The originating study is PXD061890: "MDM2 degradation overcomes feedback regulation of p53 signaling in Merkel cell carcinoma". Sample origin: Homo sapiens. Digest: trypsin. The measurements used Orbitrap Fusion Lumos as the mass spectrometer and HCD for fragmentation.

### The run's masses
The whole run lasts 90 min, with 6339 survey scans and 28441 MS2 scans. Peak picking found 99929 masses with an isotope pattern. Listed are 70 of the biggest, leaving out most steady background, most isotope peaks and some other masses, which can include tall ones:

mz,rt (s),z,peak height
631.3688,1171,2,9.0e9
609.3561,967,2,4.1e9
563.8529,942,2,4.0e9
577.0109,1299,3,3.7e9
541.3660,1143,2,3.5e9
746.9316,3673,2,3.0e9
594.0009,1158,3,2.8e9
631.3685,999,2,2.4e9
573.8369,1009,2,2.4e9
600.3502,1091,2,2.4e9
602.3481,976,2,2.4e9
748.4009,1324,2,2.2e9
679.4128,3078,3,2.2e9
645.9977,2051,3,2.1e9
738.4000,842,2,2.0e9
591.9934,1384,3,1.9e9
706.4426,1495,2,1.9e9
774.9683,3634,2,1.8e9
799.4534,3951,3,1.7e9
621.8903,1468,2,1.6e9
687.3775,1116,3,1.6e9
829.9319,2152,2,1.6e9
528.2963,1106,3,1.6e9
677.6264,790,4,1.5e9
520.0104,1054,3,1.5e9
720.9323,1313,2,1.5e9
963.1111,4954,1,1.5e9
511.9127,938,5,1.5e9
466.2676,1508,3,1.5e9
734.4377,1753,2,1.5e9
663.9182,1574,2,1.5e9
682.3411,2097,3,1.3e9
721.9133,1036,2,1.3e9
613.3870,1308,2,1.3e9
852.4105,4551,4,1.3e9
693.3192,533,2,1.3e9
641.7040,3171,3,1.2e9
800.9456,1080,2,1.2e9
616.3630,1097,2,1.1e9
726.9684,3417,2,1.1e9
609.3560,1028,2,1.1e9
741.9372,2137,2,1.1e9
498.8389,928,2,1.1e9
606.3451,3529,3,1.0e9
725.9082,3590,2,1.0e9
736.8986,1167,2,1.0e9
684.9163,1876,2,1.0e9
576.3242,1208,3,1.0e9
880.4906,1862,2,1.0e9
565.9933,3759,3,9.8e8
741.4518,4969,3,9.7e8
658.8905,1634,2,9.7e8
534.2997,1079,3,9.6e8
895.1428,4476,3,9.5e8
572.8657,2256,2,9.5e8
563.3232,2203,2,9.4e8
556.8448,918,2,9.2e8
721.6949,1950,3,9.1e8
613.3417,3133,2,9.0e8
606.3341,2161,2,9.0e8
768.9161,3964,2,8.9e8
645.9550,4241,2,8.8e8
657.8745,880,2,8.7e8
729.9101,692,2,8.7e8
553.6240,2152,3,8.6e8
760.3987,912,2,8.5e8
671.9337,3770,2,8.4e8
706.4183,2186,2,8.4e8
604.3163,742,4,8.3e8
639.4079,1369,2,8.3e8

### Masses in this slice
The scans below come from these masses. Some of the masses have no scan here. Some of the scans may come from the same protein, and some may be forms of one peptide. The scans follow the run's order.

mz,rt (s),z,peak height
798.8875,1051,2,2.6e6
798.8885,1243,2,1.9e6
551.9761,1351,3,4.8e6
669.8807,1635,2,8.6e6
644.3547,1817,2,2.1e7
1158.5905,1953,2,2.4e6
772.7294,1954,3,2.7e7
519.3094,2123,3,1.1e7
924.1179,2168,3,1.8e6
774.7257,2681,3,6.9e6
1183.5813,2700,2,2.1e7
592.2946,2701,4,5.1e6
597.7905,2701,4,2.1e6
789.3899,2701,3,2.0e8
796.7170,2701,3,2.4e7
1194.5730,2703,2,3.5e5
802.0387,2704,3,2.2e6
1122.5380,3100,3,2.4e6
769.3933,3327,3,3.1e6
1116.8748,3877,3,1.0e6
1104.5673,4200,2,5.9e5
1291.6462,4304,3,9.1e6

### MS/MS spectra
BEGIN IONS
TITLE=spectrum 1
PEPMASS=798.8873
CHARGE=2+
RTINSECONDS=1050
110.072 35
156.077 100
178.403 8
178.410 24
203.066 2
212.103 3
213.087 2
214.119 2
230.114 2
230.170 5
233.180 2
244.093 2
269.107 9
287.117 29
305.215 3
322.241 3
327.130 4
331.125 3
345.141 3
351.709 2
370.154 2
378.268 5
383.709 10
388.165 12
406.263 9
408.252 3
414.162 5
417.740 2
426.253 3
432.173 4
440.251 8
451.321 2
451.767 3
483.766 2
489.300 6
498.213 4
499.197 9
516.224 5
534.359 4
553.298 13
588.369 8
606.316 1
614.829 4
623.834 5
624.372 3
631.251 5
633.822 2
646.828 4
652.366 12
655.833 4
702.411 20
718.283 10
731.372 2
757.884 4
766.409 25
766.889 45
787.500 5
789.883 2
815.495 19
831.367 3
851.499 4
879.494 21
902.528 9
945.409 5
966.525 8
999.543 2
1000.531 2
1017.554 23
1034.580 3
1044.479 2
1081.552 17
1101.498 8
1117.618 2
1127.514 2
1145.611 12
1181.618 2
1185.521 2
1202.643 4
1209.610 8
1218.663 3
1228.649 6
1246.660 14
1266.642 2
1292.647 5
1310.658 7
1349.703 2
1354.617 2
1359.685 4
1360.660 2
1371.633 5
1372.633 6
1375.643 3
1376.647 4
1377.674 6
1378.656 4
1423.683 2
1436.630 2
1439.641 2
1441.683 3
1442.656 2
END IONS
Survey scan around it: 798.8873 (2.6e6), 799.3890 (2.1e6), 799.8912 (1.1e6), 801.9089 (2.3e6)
Fragment matches:
| m/z | ion |
|---|---|
| 110.072 | imm(H) |
| 156.077 | y(1) |
| 203.066 | internal-SD |
| 212.103 | internal-QT-H2O |
| 214.119 | internal-VN |
| 230.114 | internal-QT |
| 244.093 | internal-DQ |
| 269.107 | y(2)-H2O |
| 287.117 | y(2) |
| 305.215 | cleaved tag |
| 327.130 | internal-DQT-H2O |
| 331.125 | internal-SDQ |
| 345.141 | internal-DQT |
| 370.154 | y(3)-H2O |
| 378.268 | a(1) |
| 388.165 | y(3) |
| 406.263 | b(1) |
| 432.173 | internal-SDQT |
| 489.300 | b(2)-CH4SO |
| 498.213 | y(4)-H2O |
| 499.197 | y(4)-NH3 |
| 516.224 | y(4) |
| 553.298 | b(2) |
| 588.369 | b(3)-CH4SO |
| 624.372 | a(3) |
| 631.251 | y(5) |
| 652.366 | b(3) |
| 702.411 | b(4)-CH4SO |
| 718.283 | y(6) |
| 766.409 | b(4) |
| 766.889 | precursor-CH4SO(2+) |
| 789.883 | precursor-H2O(2+) |
| 815.495 | b(5)-CH4SO |
| 831.367 | y(7) |
| 851.499 | a(5) |
| 879.494 | b(5) |
| 902.528 | b(6)-CH4SO |
| 945.409 | y(8) |
| 966.525 | b(6) |
| 1017.554 | b(7)-CH4SO |
| 1044.479 | y(9) |
| 1081.552 | b(7) |
| 1127.514 | y(10)-CH4SO |
| 1145.611 | b(8)-CH4SO |
| 1181.618 | a(8) |
| 1209.610 | b(8) |
| 1246.660 | b(9)-CH4SO |
| 1292.647 | b(9)-H2O |
| 1310.658 | b(9) |
| 1423.683 | b(10)-H2O |
Sequence: [TMTpro]-TM[Oxidation]VNISDQTMH
Certainty: 0.99
Lower-ranked matches: none close
Source protein: Pleckstrin homology domain-containing family A member 5 (PLEKHA5, Q9HAU0)

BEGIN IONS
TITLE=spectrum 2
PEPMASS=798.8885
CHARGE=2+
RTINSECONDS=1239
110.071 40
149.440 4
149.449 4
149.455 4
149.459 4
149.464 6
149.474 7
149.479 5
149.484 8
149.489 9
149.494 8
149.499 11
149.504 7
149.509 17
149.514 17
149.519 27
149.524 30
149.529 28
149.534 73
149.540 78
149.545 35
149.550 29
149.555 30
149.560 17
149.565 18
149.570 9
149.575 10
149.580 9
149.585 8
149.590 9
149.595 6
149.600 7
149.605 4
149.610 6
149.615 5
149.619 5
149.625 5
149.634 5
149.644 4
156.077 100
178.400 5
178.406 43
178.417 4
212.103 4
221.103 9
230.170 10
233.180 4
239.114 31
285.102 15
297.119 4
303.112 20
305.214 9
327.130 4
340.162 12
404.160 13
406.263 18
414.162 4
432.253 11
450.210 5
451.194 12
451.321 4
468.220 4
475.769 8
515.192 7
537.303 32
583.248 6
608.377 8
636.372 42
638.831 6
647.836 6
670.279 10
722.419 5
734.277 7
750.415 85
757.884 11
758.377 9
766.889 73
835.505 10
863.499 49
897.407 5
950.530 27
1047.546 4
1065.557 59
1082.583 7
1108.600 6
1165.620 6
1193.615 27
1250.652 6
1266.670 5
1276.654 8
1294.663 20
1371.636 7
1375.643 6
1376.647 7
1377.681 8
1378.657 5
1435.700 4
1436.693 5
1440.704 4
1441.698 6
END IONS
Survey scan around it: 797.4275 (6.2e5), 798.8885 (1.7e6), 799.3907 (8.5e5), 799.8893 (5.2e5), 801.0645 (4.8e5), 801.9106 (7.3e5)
Fragment matches:
| m/z | ion |
|---|---|
| 110.071 | imm(H) |
| 156.077 | y(1) |
| 239.114 | y(2)-CH4SO |
| 285.102 | y(2)-H2O |
| 303.112 | y(2) |
| 305.214 | cleaved tag |
| 340.162 | y(3)-CH4SO |
| 404.160 | y(3) |
| 406.263 | b(1) |
| 468.220 | y(4)-CH4SO |
| 515.192 | y(4)-NH3 |
| 537.303 | b(2) |
| 583.248 | y(5)-CH4SO |
| 608.377 | a(3) |
| 636.372 | b(3) |
| 670.279 | y(6)-CH4SO |
| 722.419 | a(4) |
| 734.277 | y(6) |
| 750.415 | b(4) |
| 766.889 | precursor-CH4SO(2+) |
| 835.505 | a(5) |
| 863.499 | b(5) |
| 897.407 | y(8)-CH4SO |
| 950.530 | b(6) |
| 1047.546 | b(7)-H2O |
| 1065.557 | b(7) |
| 1165.620 | a(8) |
| 1193.615 | b(8) |
| 1266.670 | a(9) |
| 1276.654 | b(9)-H2O |
| 1294.663 | b(9) |
| 1441.698 | b(10) |
Sequence: [TMTpro]-TMVNISDQTM[Oxidation]H
Certainty: 0.99
Lower-ranked matches: none close
Source protein: Pleckstrin homology domain-containing family A member 5 (PLEKHA5, Q9HAU0)

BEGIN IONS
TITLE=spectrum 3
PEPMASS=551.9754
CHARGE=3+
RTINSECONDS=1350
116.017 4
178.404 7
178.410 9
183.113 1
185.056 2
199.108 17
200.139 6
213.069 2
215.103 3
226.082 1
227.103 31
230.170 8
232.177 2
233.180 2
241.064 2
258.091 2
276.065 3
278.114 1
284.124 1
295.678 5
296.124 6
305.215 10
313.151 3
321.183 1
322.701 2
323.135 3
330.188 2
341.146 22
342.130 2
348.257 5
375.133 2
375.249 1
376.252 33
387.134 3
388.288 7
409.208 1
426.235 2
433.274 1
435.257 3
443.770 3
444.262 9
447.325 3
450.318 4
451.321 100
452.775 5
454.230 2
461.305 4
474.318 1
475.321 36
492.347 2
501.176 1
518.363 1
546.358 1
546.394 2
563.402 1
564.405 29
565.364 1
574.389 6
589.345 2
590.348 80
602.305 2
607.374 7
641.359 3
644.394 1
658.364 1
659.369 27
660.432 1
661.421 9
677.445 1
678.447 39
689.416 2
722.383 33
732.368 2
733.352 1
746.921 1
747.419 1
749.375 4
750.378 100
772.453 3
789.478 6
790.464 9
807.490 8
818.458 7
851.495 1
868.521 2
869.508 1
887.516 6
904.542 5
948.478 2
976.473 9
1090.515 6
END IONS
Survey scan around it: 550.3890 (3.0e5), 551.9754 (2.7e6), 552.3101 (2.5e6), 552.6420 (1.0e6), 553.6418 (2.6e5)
Fragment matches:
| m/z | ion |
|---|---|
| 199.108 | internal-PE-CO |
| 215.103 | internal-VD |
| 227.103 | internal-PE |
| 258.091 | internal-C[Carbamidomethyl]P |
| 276.065 | internal-DC[Carbamidomethyl] |
| 305.215 | cleaved tag |
| 323.135 | internal-PEN-H2O |
| 341.146 | internal-PEN |
| 348.257 | a(1) |
| 375.133 | internal-VDC[Carbamidomethyl] |
| 376.252 | b(1) |
| 387.134 | internal-C[Carbamidomethyl]PE |
| 443.770 | y(5)-H2O(2+) |
| 444.262 | y(5)-NH3(2+) |
| 447.325 | a(2) |
| 451.321 | y(1) |
| 452.775 | y(5)(2+) |
| 454.230 | internal-PENI |
| 475.321 | b(2) |
| 501.176 | internal-C[Carbamidomethyl]PEN |
| 546.394 | y(2)-H2O |
| 564.405 | y(2) |
| 590.348 | b(3) |
| 660.432 | y(3)-H2O |
| 661.421 | y(3)-NH3 |
| 678.447 | y(3) |
| 722.383 | a(4) |
| 732.368 | b(4)-H2O |
| 750.378 | b(4) |
| 789.478 | y(4)-H2O |
| 790.464 | y(4)-NH3 |
| 807.490 | y(4) |
| 887.516 | y(5)-NH3 |
| 904.542 | y(5) |
| 948.478 | a(6) |
| 976.473 | b(6) |
| 1090.515 | b(7) |
Sequence: [TMTpro]-AVDC[Carbamidomethyl]PENIK[TMTpro]
Certainty: 0.99
Lower-ranked matches: none close
Source protein: Serine/threonine-protein kinase Chk1 (CHEK1, O14757)

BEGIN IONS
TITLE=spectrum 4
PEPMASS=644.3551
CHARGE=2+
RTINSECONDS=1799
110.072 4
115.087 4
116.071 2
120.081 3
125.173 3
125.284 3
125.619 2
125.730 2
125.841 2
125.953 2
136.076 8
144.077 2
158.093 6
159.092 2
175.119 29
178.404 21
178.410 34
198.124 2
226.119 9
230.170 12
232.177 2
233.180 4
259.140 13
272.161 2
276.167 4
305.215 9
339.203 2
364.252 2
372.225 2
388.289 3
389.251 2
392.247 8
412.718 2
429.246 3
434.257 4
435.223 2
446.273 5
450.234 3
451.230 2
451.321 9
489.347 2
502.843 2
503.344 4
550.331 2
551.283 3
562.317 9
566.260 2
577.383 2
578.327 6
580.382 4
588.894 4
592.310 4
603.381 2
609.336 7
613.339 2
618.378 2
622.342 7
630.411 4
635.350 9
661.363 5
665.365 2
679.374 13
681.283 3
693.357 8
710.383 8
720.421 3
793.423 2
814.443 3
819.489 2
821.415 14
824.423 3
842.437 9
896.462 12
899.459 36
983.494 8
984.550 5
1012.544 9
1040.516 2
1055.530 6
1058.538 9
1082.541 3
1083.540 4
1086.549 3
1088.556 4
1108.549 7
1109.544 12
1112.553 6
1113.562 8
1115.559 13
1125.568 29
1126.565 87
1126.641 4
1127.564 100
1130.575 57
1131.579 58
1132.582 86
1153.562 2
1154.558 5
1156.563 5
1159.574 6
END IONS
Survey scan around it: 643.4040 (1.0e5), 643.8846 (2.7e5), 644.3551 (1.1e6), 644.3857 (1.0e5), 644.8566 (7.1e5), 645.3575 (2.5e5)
Fragment matches:
| m/z | ion |
|---|---|
| 136.076 | imm(Y) |
| 158.093 | y(1)-NH3 |
| 159.092 | imm(W) |
| 175.119 | y(1) |
| 259.140 | y(2)-NH3 |
| 272.161 | internal-GIT |
| 276.167 | y(2) |
| 305.215 | cleaved tag |
| 364.252 | a(1) |
| 372.225 | y(3)-NH3 |
| 389.251 | y(3) |
| 392.247 | b(1) |
| 429.246 | y(4)-NH3 |
| 435.223 | internal-TYGI |
| 446.273 | y(4) |
| 550.331 | a(2) |
| 578.327 | b(2) |
| 592.310 | y(5)-NH3 |
| 609.336 | y(5) |
| 635.350 | precursor-H2O(2+) |
| 661.363 | b(3)-H2O |
| 679.374 | b(3) |
| 693.357 | y(6)-NH3 |
| 710.383 | y(6) |
| 814.443 | a(4) |
| 824.423 | b(4)-H2O |
| 842.437 | b(4) |
| 896.462 | y(7) |
| 899.459 | b(5) |
| 984.550 | a(6) |
| 1012.544 | b(6) |
Sequence: [TMTpro]-SWTYGITR
Certainty: 0.99
Lower-ranked matches: none close
Source protein: Pleckstrin homology domain-containing family A member 5 (PLEKHA5, Q9HAU0)

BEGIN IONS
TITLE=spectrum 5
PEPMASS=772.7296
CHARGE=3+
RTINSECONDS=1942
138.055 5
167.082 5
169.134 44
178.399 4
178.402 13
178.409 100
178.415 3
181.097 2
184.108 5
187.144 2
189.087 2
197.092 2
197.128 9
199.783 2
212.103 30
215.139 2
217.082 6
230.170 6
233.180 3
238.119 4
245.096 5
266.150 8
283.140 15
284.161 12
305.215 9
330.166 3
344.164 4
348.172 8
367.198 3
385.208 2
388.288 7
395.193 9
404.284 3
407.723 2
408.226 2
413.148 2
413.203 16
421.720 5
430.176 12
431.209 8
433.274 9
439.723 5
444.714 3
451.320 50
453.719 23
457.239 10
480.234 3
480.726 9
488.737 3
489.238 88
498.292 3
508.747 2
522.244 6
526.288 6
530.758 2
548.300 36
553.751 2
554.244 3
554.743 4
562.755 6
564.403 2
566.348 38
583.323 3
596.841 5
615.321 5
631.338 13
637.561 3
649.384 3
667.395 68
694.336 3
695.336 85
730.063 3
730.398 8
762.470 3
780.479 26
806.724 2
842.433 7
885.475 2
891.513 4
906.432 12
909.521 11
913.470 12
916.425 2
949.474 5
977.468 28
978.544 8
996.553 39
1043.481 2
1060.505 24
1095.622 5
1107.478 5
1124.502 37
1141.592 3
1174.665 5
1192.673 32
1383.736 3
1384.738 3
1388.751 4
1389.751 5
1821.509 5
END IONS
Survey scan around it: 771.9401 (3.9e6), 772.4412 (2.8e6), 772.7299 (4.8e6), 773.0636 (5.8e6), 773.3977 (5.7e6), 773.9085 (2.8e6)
Fragment matches:
| m/z | ion |
|---|---|
| 169.134 | internal-PV-CO |
| 184.108 | internal-PN-CO |
| 187.144 | internal-LT-CO |
| 189.087 | internal-SE-CO |
| 197.128 | internal-PV |
| 212.103 | internal-PN |
| 215.139 | internal-LT |
| 217.082 | internal-SE |
| 245.096 | internal-M[Oxidation]P |
| 266.150 | internal-PVS-H2O |
| 283.140 | internal-PNA |
| 284.161 | internal-PVS |
| 305.215 | cleaved tag |
| 330.166 | internal-SEL |
| 344.164 | internal-M[Oxidation]PV |
| 413.203 | internal-PVSE |
| 430.176 | internal-M[Oxidation]PNA |
| 433.274 | b(1) |
| 451.320 | y(1) |
| 526.288 | internal-PVSEL |
| 548.300 | b(2) |
| 566.348 | y(2) |
| 596.841 | y(8)(2+) |
| 631.338 | b(3)-CH4SO |
| 649.384 | y(3)-H2O |
| 667.395 | y(3) |
| 695.336 | b(3) |
| 762.470 | y(4)-H2O |
| 780.479 | y(4) |
| 842.433 | b(5)-CH4SO |
| 891.513 | y(5)-H2O |
| 906.432 | b(5) |
| 909.521 | y(5) |
| 913.470 | b(6)-CH4SO |
| 949.474 | a(6) |
| 977.468 | b(6) |
| 978.544 | y(6)-H2O |
| 996.553 | y(6) |
| 1060.505 | b(7)-CH4SO |
| 1095.622 | y(7) |
| 1107.478 | b(7)-NH3 |
| 1124.502 | b(7) |
| 1174.665 | y(8)-H2O |
| 1192.673 | y(8) |
Sequence: [TMTpro]-QDM[Oxidation]PNAM[Oxidation]PVSELTDK[TMTpro]
Certainty: 0.99
Lower-ranked matches: none close
Source protein: ADP-ribosylation factor 5 (ARF5, P84085)

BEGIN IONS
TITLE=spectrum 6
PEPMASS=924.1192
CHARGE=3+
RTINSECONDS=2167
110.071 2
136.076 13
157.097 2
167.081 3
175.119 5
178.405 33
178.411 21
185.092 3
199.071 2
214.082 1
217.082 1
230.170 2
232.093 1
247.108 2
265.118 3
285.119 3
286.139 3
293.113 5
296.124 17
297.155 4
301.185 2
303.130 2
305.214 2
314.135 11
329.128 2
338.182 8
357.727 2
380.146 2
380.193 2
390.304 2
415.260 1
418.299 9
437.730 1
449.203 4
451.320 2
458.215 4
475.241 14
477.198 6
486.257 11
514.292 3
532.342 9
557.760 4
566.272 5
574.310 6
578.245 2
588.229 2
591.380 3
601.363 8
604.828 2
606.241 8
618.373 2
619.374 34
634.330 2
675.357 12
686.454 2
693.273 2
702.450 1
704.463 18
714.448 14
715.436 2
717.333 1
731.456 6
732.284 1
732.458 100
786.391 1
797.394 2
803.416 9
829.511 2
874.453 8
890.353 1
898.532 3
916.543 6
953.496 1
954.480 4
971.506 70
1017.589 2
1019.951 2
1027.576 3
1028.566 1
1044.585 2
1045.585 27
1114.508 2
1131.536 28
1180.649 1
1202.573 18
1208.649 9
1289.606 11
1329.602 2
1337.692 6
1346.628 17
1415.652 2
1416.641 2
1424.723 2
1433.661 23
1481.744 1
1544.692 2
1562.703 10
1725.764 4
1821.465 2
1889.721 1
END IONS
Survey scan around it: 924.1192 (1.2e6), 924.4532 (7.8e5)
Fragment matches:
| m/z | ion |
|---|---|
| 110.071 | imm(H) |
| 136.076 | imm(Y) |
| 157.097 | internal-PS-CO |
| 167.081 | internal-PS-H2O |
| 175.119 | y(1) |
| 185.092 | internal-PS |
| 199.071 | internal-SE-H2O |
| 214.082 | internal-SGS-H2O |
| 217.082 | internal-SE |
| 232.093 | internal-SGS |
| 265.118 | internal-EY-CO |
| 293.113 | internal-EY |
| 296.124 | internal-PSE-H2O |
| 297.155 | internal-PAQ |
| 303.130 | internal-SGSA |
| 305.214 | cleaved tag |
| 314.135 | internal-PSE |
| 329.128 | internal-AC[Carbamidomethyl]P |
| 338.182 | y(2) |
| 380.146 | internal-SEY |
| 390.304 | a(1) |
| 418.299 | b(1) |
| 437.730 | y(7)(2+) |
| 458.215 | y(3)-NH3 |
| 475.241 | y(3) |
| 477.198 | internal-PSEY |
| 486.257 | y(8)(2+) |
| 532.342 | b(2) |
| 557.760 | y(9)-NH3(2+) |
| 566.272 | y(9)(2+) |
| 574.310 | y(4) |
| 591.380 | a(3) |
| 601.363 | b(3)-H2O |
| 606.241 | internal-PSEYE |
| 619.374 | b(3) |
| 634.330 | internal-PAQTVH |
| 675.357 | y(5) |
| 693.273 | internal-PSEYES |
| 704.463 | a(4) |
| 714.448 | b(4)-H2O |
| 715.436 | b(4)-NH3 |
| 717.333 | y(13)(2+) |
| 732.458 | b(4) |
| 786.391 | y(6)-NH3 |
| 803.416 | y(6) |
| 829.511 | b(5) |
| 874.453 | y(7) |
| 898.532 | b(6)-H2O |
| 916.543 | b(6) |
| 953.496 | y(8)-H2O |
| 954.480 | y(8)-NH3 |
| 971.506 | y(8) |
| 1017.589 | a(7) |
| 1019.951 | y(18)(2+) |
| 1027.576 | b(7)-H2O |
| 1028.566 | b(7)-NH3 |
| 1045.585 | b(7) |
| 1114.508 | y(9)-NH3 |
| 1131.536 | y(9) |
| 1180.649 | a(8) |
| 1202.573 | y(10) |
| 1208.649 | b(8) |
| 1289.606 | y(11) |
| 1329.602 | y(12)-NH3 |
| 1337.692 | b(9) |
| 1346.628 | y(12) |
| 1415.652 | y(13)-H2O |
| 1416.641 | y(13)-NH3 |
| 1424.723 | b(10) |
| 1433.661 | y(13) |
| 1481.744 | b(11) |
| 1544.692 | y(14)-H2O |
| 1562.703 | y(14) |
| 1725.764 | y(15) |
Sequence: [TMTpro]-LNSLPSEYESGSAC[Carbamidomethyl]PAQTVHYR
Certainty: 0.99
Lower-ranked matches: none close
Source protein: Pleckstrin homology domain-containing family A member 5 (PLEKHA5, Q9HAU0)

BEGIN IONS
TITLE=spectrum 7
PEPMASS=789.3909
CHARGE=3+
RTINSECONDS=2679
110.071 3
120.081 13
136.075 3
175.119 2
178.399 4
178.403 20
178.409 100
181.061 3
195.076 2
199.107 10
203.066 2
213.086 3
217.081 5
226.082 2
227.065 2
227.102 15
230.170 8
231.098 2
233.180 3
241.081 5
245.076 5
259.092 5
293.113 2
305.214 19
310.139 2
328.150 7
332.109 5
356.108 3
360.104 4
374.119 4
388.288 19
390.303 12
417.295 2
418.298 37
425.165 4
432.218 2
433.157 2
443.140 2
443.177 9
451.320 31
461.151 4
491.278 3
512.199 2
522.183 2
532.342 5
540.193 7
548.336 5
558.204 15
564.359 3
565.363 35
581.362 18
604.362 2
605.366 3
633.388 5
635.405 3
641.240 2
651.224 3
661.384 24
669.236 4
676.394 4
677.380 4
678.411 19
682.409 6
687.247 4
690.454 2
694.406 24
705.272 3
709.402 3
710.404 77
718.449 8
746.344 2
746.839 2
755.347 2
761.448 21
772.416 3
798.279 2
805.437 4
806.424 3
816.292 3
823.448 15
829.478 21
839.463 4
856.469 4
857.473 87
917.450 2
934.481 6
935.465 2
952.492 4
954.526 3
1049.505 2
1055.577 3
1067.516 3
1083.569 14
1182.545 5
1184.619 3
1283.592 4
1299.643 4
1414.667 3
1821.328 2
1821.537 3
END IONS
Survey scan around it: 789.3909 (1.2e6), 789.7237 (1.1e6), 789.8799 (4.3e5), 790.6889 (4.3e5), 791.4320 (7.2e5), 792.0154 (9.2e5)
Fragment matches:
| m/z | ion |
|---|---|
| 120.081 | imm(F) |
| 136.075 | imm(Y) |
| 199.107 | internal-PE-CO |
| 213.086 | internal-ET-H2O |
| 217.081 | internal-TD |
| 227.065 | internal-DE-H2O |
| 227.102 | internal-PE |
| 231.098 | internal-ET |
| 241.081 | internal-EE-H2O |
| 245.076 | internal-DE |
| 259.092 | internal-EE |
| 293.113 | internal-YE |
| 305.214 | cleaved tag |
| 310.139 | internal-PET-H2O |
| 328.150 | internal-PET |
| 332.109 | internal-TDD |
| 356.108 | internal-DEE-H2O |
| 360.104 | internal-DDE |
| 374.119 | internal-DEE |
| 390.303 | a(1) |
| 418.298 | b(1) |
| 443.177 | internal-PETD |
| 451.320 | y(1) |
| 461.151 | internal-ETDD |
| 548.336 | y(2)-NH3 |
| 558.204 | internal-PETDD |
| 565.363 | y(2) |
| 581.362 | b(2) |
| 676.394 | y(3)-H2O |
| 677.380 | y(3)-NH3 |
| 682.409 | a(3) |
| 687.247 | internal-PETDDE |
| 694.406 | y(3) |
| 710.404 | b(3) |
| 746.344 | y(10)-H2O(2+) |
| 746.839 | y(10)-NH3(2+) |
| 755.347 | y(10)(2+) |
| 805.437 | y(4)-H2O |
| 806.424 | y(4)-NH3 |
| 823.448 | y(4) |
| 829.478 | a(4) |
| 839.463 | b(4)-H2O |
| 857.473 | b(4) |
| 934.481 | y(5)-H2O |
| 935.465 | y(5)-NH3 |
| 952.492 | y(5) |
| 954.526 | b(5) |
| 1049.505 | y(6)-H2O |
| 1055.577 | a(6) |
| 1067.516 | y(6) |
| 1083.569 | b(6) |
| 1182.545 | y(7) |
| 1184.619 | b(7) |
| 1283.592 | y(8) |
| 1299.643 | b(8) |
| 1414.667 | b(9) |
Sequence: [TMTpro]-IYEFPETDDEEENK[TMTpro]
Certainty: 0.99
Lower-ranked matches: none close
Source protein: Septin-7 (SEPTIN7, Q16181)

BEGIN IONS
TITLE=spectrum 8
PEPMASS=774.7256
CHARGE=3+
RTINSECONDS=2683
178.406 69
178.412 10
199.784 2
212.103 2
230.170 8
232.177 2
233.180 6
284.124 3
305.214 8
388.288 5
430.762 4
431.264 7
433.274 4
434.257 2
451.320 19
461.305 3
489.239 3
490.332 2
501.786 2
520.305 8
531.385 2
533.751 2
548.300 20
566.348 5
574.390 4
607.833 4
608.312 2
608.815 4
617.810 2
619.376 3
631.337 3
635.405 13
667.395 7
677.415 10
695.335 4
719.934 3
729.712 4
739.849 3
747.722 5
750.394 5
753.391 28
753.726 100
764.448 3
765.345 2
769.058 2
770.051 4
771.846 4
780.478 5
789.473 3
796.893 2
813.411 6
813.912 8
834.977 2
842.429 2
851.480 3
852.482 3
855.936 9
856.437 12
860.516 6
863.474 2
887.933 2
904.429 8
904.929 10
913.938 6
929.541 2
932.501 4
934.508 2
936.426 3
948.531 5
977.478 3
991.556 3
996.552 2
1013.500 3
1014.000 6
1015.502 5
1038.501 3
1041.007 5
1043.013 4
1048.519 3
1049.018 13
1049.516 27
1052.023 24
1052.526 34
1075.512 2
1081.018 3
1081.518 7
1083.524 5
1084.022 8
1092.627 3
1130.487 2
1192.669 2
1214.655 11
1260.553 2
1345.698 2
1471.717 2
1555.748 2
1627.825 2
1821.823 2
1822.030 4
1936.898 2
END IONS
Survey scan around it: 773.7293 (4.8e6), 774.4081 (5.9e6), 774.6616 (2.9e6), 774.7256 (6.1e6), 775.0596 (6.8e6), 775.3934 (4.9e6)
Fragment matches:
| m/z | ion |
|---|---|
| 305.214 | cleaved tag |
| 433.274 | b(1) |
| 451.320 | y(1) |
| 520.305 | a(2) |
| 548.300 | b(2) |
| 566.348 | y(2) |
| 607.833 | y(8)(2+) |
| 631.337 | b(3)-CH4SO |
| 667.395 | y(3) |
| 695.335 | b(3) |
| 753.391 | precursor-CH4SO(3+) |
| 780.478 | y(4) |
| 842.429 | b(5)-CH4SO |
| 855.936 | y(13)-CH4SO(2+) |
| 856.437 | y(13)-CH4SO(2+) 13C |
| 887.933 | y(13)(2+) |
| 977.478 | b(6) |
| 1214.655 | y(8) |
| 1345.698 | y(9) |
| 1627.825 | y(12) |
Sequence: [TMTpro]-QDM[Oxidation]PNAMPVSELTDK[TMTpro] plus a sodium ion in place of a proton (+21.982 Da), site not determined
Certainty: 0.40
Lower-ranked matches: something else [0.60]
Source protein: ADP-ribosylation factor 5 (ARF5, P84085), if the peptide is right

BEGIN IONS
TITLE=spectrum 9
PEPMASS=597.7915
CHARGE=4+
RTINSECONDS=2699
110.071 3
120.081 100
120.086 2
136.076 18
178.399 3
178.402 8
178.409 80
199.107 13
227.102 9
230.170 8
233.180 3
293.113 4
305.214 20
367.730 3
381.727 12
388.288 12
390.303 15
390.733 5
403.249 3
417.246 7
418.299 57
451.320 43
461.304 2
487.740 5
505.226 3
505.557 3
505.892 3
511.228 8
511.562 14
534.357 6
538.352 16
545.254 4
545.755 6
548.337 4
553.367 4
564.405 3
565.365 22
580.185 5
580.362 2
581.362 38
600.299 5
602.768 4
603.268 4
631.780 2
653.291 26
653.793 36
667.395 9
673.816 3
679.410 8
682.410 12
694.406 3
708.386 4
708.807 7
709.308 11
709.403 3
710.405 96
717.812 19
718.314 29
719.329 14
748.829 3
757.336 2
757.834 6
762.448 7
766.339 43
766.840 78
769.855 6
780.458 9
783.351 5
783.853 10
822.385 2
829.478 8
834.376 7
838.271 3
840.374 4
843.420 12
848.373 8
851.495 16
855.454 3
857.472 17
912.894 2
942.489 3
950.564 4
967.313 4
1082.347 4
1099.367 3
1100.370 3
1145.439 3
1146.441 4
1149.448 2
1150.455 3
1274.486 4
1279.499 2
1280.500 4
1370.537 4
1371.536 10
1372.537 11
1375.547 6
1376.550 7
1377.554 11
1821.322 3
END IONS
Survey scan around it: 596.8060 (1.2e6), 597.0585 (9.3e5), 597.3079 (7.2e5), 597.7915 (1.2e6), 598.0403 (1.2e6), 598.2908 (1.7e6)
Compared with scan 7, the neutral mass is about 21.99 Da heavier. Recurring here: that scan's b(1), b(2), b(3), b(4), y(1), y(2) and y(3). Shifted by that mass, divided by the ion's charge: that scan's y(10)(2+) to 766.339.
Fragment matches:
| m/z | ion |
|---|---|
| 120.081 | imm(F) |
| 136.076 | imm(Y) |
| 199.107 | internal-PE-CO |
| 227.102 | internal-PE |
| 293.113 | internal-YE |
| 305.214 | cleaved tag |
| 390.303 | a(1) |
| 418.299 | b(1) |
| 451.320 | y(1) |
| 487.740 | y(5)(2+) |
| 545.254 | y(6)(2+) |
| 548.337 | y(2)-NH3 |
| 553.367 | a(2) |
| 565.365 | y(2) |
| 581.362 | b(2) |
| 602.768 | y(7)(2+) |
| 603.268 | y(7)(2+) 13C |
| 653.291 | y(8)(2+) |
| 653.793 | y(8)(2+) 13C |
| 682.410 | a(3) |
| 694.406 | y(3) |
| 708.807 | y(9)-H2O(2+) |
| 709.308 | y(9)-H2O(2+) 13C |
| 710.405 | b(3) |
| 717.812 | y(9)(2+) |
| 718.314 | y(9)(2+) 13C |
| 757.336 | y(10)-H2O(2+) |
| 766.339 | y(10)(2+) |
| 766.840 | y(10)(2+) 13C |
| 829.478 | a(4) |
| 857.472 | b(4) |
Sequence: [TMTpro]-IYEFPETDDEEENK[TMTpro] + a sodium ion in place of a proton (+21.982 Da) (site open)
Certainty: 0.90
Lower-ranked matches: none close
Source protein: Septin-7 (SEPTIN7, Q16181)

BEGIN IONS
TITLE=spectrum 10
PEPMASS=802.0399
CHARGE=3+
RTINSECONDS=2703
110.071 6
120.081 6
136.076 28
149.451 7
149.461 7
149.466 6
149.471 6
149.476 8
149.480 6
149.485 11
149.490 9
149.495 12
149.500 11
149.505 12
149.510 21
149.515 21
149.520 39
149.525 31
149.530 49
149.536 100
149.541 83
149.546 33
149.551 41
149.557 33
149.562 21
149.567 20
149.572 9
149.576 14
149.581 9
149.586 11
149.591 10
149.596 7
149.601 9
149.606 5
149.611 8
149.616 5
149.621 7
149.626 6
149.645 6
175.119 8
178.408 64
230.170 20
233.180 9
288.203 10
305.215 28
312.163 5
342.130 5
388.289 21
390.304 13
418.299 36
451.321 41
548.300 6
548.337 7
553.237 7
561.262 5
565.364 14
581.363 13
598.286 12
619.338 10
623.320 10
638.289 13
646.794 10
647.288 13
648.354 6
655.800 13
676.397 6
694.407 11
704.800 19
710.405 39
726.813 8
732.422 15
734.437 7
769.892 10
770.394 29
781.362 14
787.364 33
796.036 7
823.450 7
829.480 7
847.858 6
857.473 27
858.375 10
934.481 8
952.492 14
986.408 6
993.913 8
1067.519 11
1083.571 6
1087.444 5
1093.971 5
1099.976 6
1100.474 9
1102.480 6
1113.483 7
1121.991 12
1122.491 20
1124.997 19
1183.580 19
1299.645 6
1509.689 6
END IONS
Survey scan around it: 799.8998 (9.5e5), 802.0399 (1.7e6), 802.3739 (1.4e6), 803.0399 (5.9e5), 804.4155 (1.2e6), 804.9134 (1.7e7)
Fragment matches: -
Sequence: no peptide assigned

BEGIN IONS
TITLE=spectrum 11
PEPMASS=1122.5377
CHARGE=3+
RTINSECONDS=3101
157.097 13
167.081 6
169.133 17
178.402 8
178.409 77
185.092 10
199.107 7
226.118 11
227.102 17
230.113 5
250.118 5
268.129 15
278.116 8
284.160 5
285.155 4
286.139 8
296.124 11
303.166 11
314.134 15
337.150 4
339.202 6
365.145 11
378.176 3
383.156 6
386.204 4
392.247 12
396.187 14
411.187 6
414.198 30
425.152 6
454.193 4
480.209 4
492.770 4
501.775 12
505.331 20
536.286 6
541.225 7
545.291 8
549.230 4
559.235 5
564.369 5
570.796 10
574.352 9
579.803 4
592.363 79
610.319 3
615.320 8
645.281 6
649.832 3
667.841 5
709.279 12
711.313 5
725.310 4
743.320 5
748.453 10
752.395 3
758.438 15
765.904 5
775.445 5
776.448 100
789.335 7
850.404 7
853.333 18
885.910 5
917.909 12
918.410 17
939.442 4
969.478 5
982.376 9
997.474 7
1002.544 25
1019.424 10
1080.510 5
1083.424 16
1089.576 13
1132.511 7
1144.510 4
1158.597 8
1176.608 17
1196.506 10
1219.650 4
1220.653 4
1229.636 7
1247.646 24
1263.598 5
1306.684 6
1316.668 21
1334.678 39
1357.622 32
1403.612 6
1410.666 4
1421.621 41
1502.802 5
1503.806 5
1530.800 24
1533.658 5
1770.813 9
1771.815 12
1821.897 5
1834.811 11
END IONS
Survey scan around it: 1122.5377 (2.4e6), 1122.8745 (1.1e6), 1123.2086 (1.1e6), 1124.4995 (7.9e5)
Fragment matches:
| m/z | ion |
|---|---|
| 157.097 | internal-SP-CO |
| 167.081 | internal-SP-H2O |
| 185.092 | internal-SP |
| 199.107 | internal-PE-CO |
| 226.118 | internal-QP |
| 227.102 | internal-PE |
| 230.113 | internal-TQ |
| 268.129 | internal-PST-H2O |
| 278.116 | y(2) |
| 284.160 | internal-SPV |
| 286.139 | internal-PST |
| 296.124 | internal-SPE-H2O |
| 314.134 | internal-SPE |
| 339.202 | internal-PQL |
| 392.247 | b(1) |
| 411.187 | internal-PSPE |
| 414.198 | internal-PSTQ |
| 425.152 | y(3) |
| 505.331 | b(2) |
| 559.235 | internal-PESSAS |
| 564.369 | a(3) |
| 574.352 | b(3)-H2O |
| 592.363 | b(3) |
| 610.319 | internal-PVPSTQ |
| 645.281 | y(5)-CH4SO |
| 709.279 | y(5) |
| 711.313 | y(12)(2+) |
| 748.453 | a(5) |
| 758.438 | b(5)-H2O |
| 776.448 | b(5) |
| 789.335 | y(7)-CH4SO |
| 853.333 | y(7) |
| 885.910 | y(16)-CH4SO(2+) |
| 917.909 | y(16)(2+) |
| 918.410 | y(16)(2+) 13C |
| 982.376 | y(8) |
| 1002.544 | b(7) |
| 1019.424 | y(9)-CH4SO |
| 1083.424 | y(9) |
| 1089.576 | b(8) |
| 1132.511 | y(10)-CH4SO |
| 1158.597 | b(9)-H2O |
| 1176.608 | b(9) |
| 1196.506 | y(10) |
| 1219.650 | a(10) |
| 1220.653 | a(10) 13C |
| 1229.636 | b(10)-H2O |
| 1247.646 | b(10) |
| 1306.684 | a(11) |
| 1316.668 | b(11)-H2O |
| 1334.678 | b(11) |
| 1357.622 | y(12)-CH4SO |
| 1403.612 | y(12)-H2O |
| 1421.621 | y(12) |
| 1502.802 | a(13) |
| 1503.806 | a(13) 13C |
| 1530.800 | b(13) |
| 1770.813 | y(16)-CH4SO |
| 1771.815 | y(16)-CH4SO 13C |
| 1834.811 | y(16) |
Sequence: [TMTpro]-SLSPSPESSASPVPSTQPQLTEGSHFM[Oxidation]C[Carbamidomethyl]V with an M+1 precursor
Certainty: 0.98
Lower-ranked matches: none close
Source protein: Pleckstrin homology domain-containing family A member 5 (PLEKHA5, Q9HAU0)

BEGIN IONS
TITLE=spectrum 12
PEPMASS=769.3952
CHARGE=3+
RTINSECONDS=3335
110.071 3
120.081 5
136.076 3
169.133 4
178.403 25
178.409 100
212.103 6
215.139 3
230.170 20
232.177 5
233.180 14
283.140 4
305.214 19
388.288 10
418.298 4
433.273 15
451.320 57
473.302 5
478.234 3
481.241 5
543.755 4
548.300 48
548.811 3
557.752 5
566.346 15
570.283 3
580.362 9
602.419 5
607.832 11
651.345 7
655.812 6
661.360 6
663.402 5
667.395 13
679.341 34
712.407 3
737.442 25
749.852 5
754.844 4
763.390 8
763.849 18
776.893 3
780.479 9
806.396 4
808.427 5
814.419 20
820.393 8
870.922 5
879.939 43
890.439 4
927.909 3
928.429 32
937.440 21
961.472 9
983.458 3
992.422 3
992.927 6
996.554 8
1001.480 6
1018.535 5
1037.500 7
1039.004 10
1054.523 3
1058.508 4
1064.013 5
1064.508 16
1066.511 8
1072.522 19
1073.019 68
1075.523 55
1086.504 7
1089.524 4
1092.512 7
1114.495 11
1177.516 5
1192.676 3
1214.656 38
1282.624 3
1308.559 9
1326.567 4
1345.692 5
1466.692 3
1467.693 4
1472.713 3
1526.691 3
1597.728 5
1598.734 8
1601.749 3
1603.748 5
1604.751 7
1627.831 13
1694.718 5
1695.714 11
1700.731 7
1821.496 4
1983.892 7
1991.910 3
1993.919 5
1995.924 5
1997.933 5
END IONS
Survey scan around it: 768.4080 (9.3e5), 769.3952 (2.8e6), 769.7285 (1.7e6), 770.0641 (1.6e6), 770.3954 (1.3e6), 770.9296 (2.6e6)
Compared with scan 5, this peptide measures about 10.00 Da lighter. Shared peaks include that scan's b(1), b(2), y(1), y(2), y(3) and y(4).
Fragment matches:
| m/z | ion |
|---|---|
| 283.140 | internal-PNA |
| 305.214 | cleaved tag |
| 433.273 | b(1) |
| 451.320 | y(1) |
| 548.300 | b(2) |
| 566.346 | y(2) |
| 607.832 | y(8)(2+) |
| 651.345 | a(3) |
| 667.395 | y(3) |
| 679.341 | b(3) |
| 763.390 | precursor-H2O(3+) |
| 780.479 | y(4) |
| 814.419 | y(12)(2+) |
| 879.939 | y(13)(2+) |
| 890.439 | b(5) |
| 961.472 | b(6) |
| 1018.535 | y(6) |
| 1092.512 | b(7) |
| 1214.656 | y(8) |
| 1345.692 | y(9) |
| 1526.691 | b(11) |
| 1627.831 | y(12) |
Sequence: [TMTpro]-QDMPNAMPVSELTDK[TMTpro] plus a sodium ion in place of a proton (+21.982 Da), site not determined
Certainty: 0.90
Lower-ranked matches: none close
Source protein: ADP-ribosylation factor 5 (ARF5, P84085)

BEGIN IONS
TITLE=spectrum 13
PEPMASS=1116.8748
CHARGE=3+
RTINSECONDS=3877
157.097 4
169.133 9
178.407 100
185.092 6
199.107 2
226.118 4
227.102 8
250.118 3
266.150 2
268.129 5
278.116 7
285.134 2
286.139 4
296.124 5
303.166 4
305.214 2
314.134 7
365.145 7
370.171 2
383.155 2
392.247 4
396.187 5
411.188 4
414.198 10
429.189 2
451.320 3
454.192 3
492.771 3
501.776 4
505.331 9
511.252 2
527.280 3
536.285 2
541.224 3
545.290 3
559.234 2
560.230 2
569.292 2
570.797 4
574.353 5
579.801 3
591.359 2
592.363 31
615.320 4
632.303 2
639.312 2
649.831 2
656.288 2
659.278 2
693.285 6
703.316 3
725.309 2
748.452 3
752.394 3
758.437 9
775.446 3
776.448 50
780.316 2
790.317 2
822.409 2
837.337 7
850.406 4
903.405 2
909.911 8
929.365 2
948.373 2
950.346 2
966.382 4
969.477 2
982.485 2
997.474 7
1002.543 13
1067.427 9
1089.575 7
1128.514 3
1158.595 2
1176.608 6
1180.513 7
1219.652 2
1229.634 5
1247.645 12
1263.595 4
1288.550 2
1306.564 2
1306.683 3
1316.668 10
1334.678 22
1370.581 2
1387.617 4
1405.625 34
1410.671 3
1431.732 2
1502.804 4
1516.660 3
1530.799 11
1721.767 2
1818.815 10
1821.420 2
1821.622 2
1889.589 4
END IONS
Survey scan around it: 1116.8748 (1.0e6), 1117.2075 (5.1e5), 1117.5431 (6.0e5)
Fragment matches:
| m/z | ion |
|---|---|
| 157.097 | internal-SP-CO |
| 185.092 | internal-SP |
| 199.107 | internal-PE-CO |
| 226.118 | internal-QP |
| 227.102 | internal-PE |
| 268.129 | internal-PST-H2O |
| 278.116 | y(2) |
| 285.134 | internal-HF |
| 286.139 | internal-PST |
| 296.124 | internal-SPE-H2O |
| 305.214 | cleaved tag |
| 314.134 | internal-SPE |
| 392.247 | b(1) |
| 411.188 | internal-PSPE |
| 414.198 | internal-PSTQ |
| 429.189 | internal-GSHF |
| 505.331 | b(2) |
| 511.252 | internal-PSTQP |
| 559.234 | internal-PESSAS |
| 569.292 | internal-PQLTE |
| 574.353 | b(3)-H2O |
| 592.363 | b(3) |
| 639.312 | internal-PSTQPQ |
| 693.285 | y(5) |
| 703.316 | y(12)(2+) |
| 748.452 | a(5) |
| 758.437 | b(5)-H2O |
| 776.448 | b(5) |
| 780.316 | y(6) |
| 837.337 | y(7) |
| 909.911 | y(16)(2+) |
| 948.373 | y(8)-H2O |
| 966.382 | y(8) |
| 1002.543 | b(7) |
| 1067.427 | y(9) |
| 1089.575 | b(8) |
| 1158.595 | b(9)-H2O |
| 1176.608 | b(9) |
| 1180.513 | y(10) |
| 1219.652 | a(10) |
| 1229.634 | b(10)-H2O |
| 1247.645 | b(10) |
| 1306.683 | a(11) |
| 1316.668 | b(11)-H2O |
| 1334.678 | b(11) |
| 1387.617 | y(12)-H2O |
| 1405.625 | y(12) |
| 1431.732 | b(12) |
| 1502.804 | a(13) |
| 1516.660 | y(13)-NH3 |
| 1530.799 | b(13) |
| 1721.767 | y(15) |
| 1818.815 | y(16) |
Sequence: [TMTpro]-SLSPSPESSASPVPSTQPQLTEGSHFMC[Carbamidomethyl]V
Certainty: 0.99
Lower-ranked matches: none close
Source protein: Pleckstrin homology domain-containing family A member 5 (PLEKHA5, Q9HAU0)

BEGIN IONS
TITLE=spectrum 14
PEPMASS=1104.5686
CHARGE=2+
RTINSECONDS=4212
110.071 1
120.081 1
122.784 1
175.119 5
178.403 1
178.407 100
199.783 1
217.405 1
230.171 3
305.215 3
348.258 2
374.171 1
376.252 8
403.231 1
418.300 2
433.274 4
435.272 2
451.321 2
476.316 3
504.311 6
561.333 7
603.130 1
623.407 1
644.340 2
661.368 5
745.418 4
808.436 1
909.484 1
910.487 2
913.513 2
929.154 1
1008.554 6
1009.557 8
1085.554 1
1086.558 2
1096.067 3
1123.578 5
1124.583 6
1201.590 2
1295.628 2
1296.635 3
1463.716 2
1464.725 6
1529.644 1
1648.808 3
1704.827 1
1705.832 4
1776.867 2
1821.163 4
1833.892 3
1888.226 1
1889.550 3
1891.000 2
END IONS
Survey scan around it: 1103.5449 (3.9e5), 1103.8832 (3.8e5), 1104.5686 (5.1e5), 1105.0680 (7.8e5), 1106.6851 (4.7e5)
Fragment matches:
| m/z | ion |
|---|---|
| 120.081 | imm(F) |
| 175.119 | y(1) |
| 305.215 | cleaved tag |
| 348.258 | a(1) |
| 374.171 | internal-FPE |
| 376.252 | b(1) |
| 433.274 | b(2) |
| 435.272 | y(3) |
| 476.316 | a(3) |
| 504.311 | b(3) |
| 561.333 | b(4) |
| 644.340 | y(5)-NH3 |
| 661.368 | y(5) |
| 745.418 | b(6) |
| 808.436 | y(6) |
| 909.484 | y(7) |
| 913.513 | b(8) |
| 1008.554 | y(8) |
| 1085.554 | b(10) |
| 1086.558 | b(10) 13C |
| 1123.578 | y(9) |
| 1124.583 | y(9) 13C |
| 1295.628 | y(11) |
| 1463.716 | y(13) |
| 1704.827 | y(16) |
Sequence: [TMTpro]-AGAGPSPAGDDVTFPEFLR
Certainty: 0.99
Lower-ranked matches: none close
Source protein: Carbohydrate sulfotransferase 14 (CHST14, Q8NCH0)

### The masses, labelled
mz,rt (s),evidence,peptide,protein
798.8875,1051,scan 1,[TMTpro]-TM[Oxidation]VNISDQTMH,PLEKHA5
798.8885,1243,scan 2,[TMTpro]-TMVNISDQTM[Oxidation]H,PLEKHA5
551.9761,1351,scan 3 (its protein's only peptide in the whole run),[TMTpro]-AVDC[Carbamidomethyl]PENIK[TMTpro],CHEK1 (rests on one peptide)
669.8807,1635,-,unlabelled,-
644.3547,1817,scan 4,[TMTpro]-SWTYGITR,PLEKHA5
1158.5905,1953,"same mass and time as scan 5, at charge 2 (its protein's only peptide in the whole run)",[TMTpro]-QDM[Oxidation]PNAM[Oxidation]PVSELTDK[TMTpro],ARF5 (rests on one peptide)
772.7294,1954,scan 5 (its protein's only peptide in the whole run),[TMTpro]-QDM[Oxidation]PNAM[Oxidation]PVSELTDK[TMTpro],ARF5 (rests on one peptide)
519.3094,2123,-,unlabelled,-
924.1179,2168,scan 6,[TMTpro]-LNSLPSEYESGSAC[Carbamidomethyl]PAQTVHYR,PLEKHA5
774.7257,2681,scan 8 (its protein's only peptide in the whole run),[TMTpro]-QDM[Oxidation]PNAMPVSELTDK[TMTpro] with a sodium ion in place of a proton (+21.982 Da) (unlocalised) (only a guess),"ARF5, if the peptide is right (rests on one peptide)"
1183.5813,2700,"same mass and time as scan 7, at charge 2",[TMTpro]-IYEFPETDDEEENK[TMTpro],SEPTIN7
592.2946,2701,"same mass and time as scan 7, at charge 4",[TMTpro]-IYEFPETDDEEENK[TMTpro],SEPTIN7
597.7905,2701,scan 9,"[TMTpro]-IYEFPETDDEEENK[TMTpro] and a sodium ion in place of a proton (+21.982 Da), position not fixed by the fragments",SEPTIN7
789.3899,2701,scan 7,[TMTpro]-IYEFPETDDEEENK[TMTpro],SEPTIN7
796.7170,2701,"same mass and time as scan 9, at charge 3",[TMTpro]-IYEFPETDDEEENK[TMTpro] with a sodium ion in place of a proton (+21.982 Da) (unlocalised),SEPTIN7
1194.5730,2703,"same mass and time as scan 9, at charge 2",[TMTpro]-IYEFPETDDEEENK[TMTpro] with a sodium ion in place of a proton (+21.982 Da) (unlocalised),SEPTIN7
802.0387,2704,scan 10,unlabelled,-
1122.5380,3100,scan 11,[TMTpro]-SLSPSPESSASPVPSTQPQLTEGSHFM[Oxidation]C[Carbamidomethyl]V with an M+1 precursor,PLEKHA5
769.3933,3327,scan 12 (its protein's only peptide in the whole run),"[TMTpro]-QDMPNAMPVSELTDK[TMTpro], carrying a sodium ion in place of a proton (+21.982 Da) at an undetermined site",ARF5 (rests on one peptide)
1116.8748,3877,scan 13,[TMTpro]-SLSPSPESSASPVPSTQPQLTEGSHFMC[Carbamidomethyl]V,PLEKHA5
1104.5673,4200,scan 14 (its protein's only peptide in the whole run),[TMTpro]-AGAGPSPAGDDVTFPEFLR,CHST14 (rests on one peptide)
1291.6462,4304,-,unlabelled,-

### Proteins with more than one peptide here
- Scans 1, 2, 4, 6, 11 and 13: 4 peptides of Pleckstrin homology domain-containing family A member 5 (PLEKHA5, Q9HAU0). These scans cover residues 15-22, 346-367, 529-539 and 1088-1116 of its 1116 residues.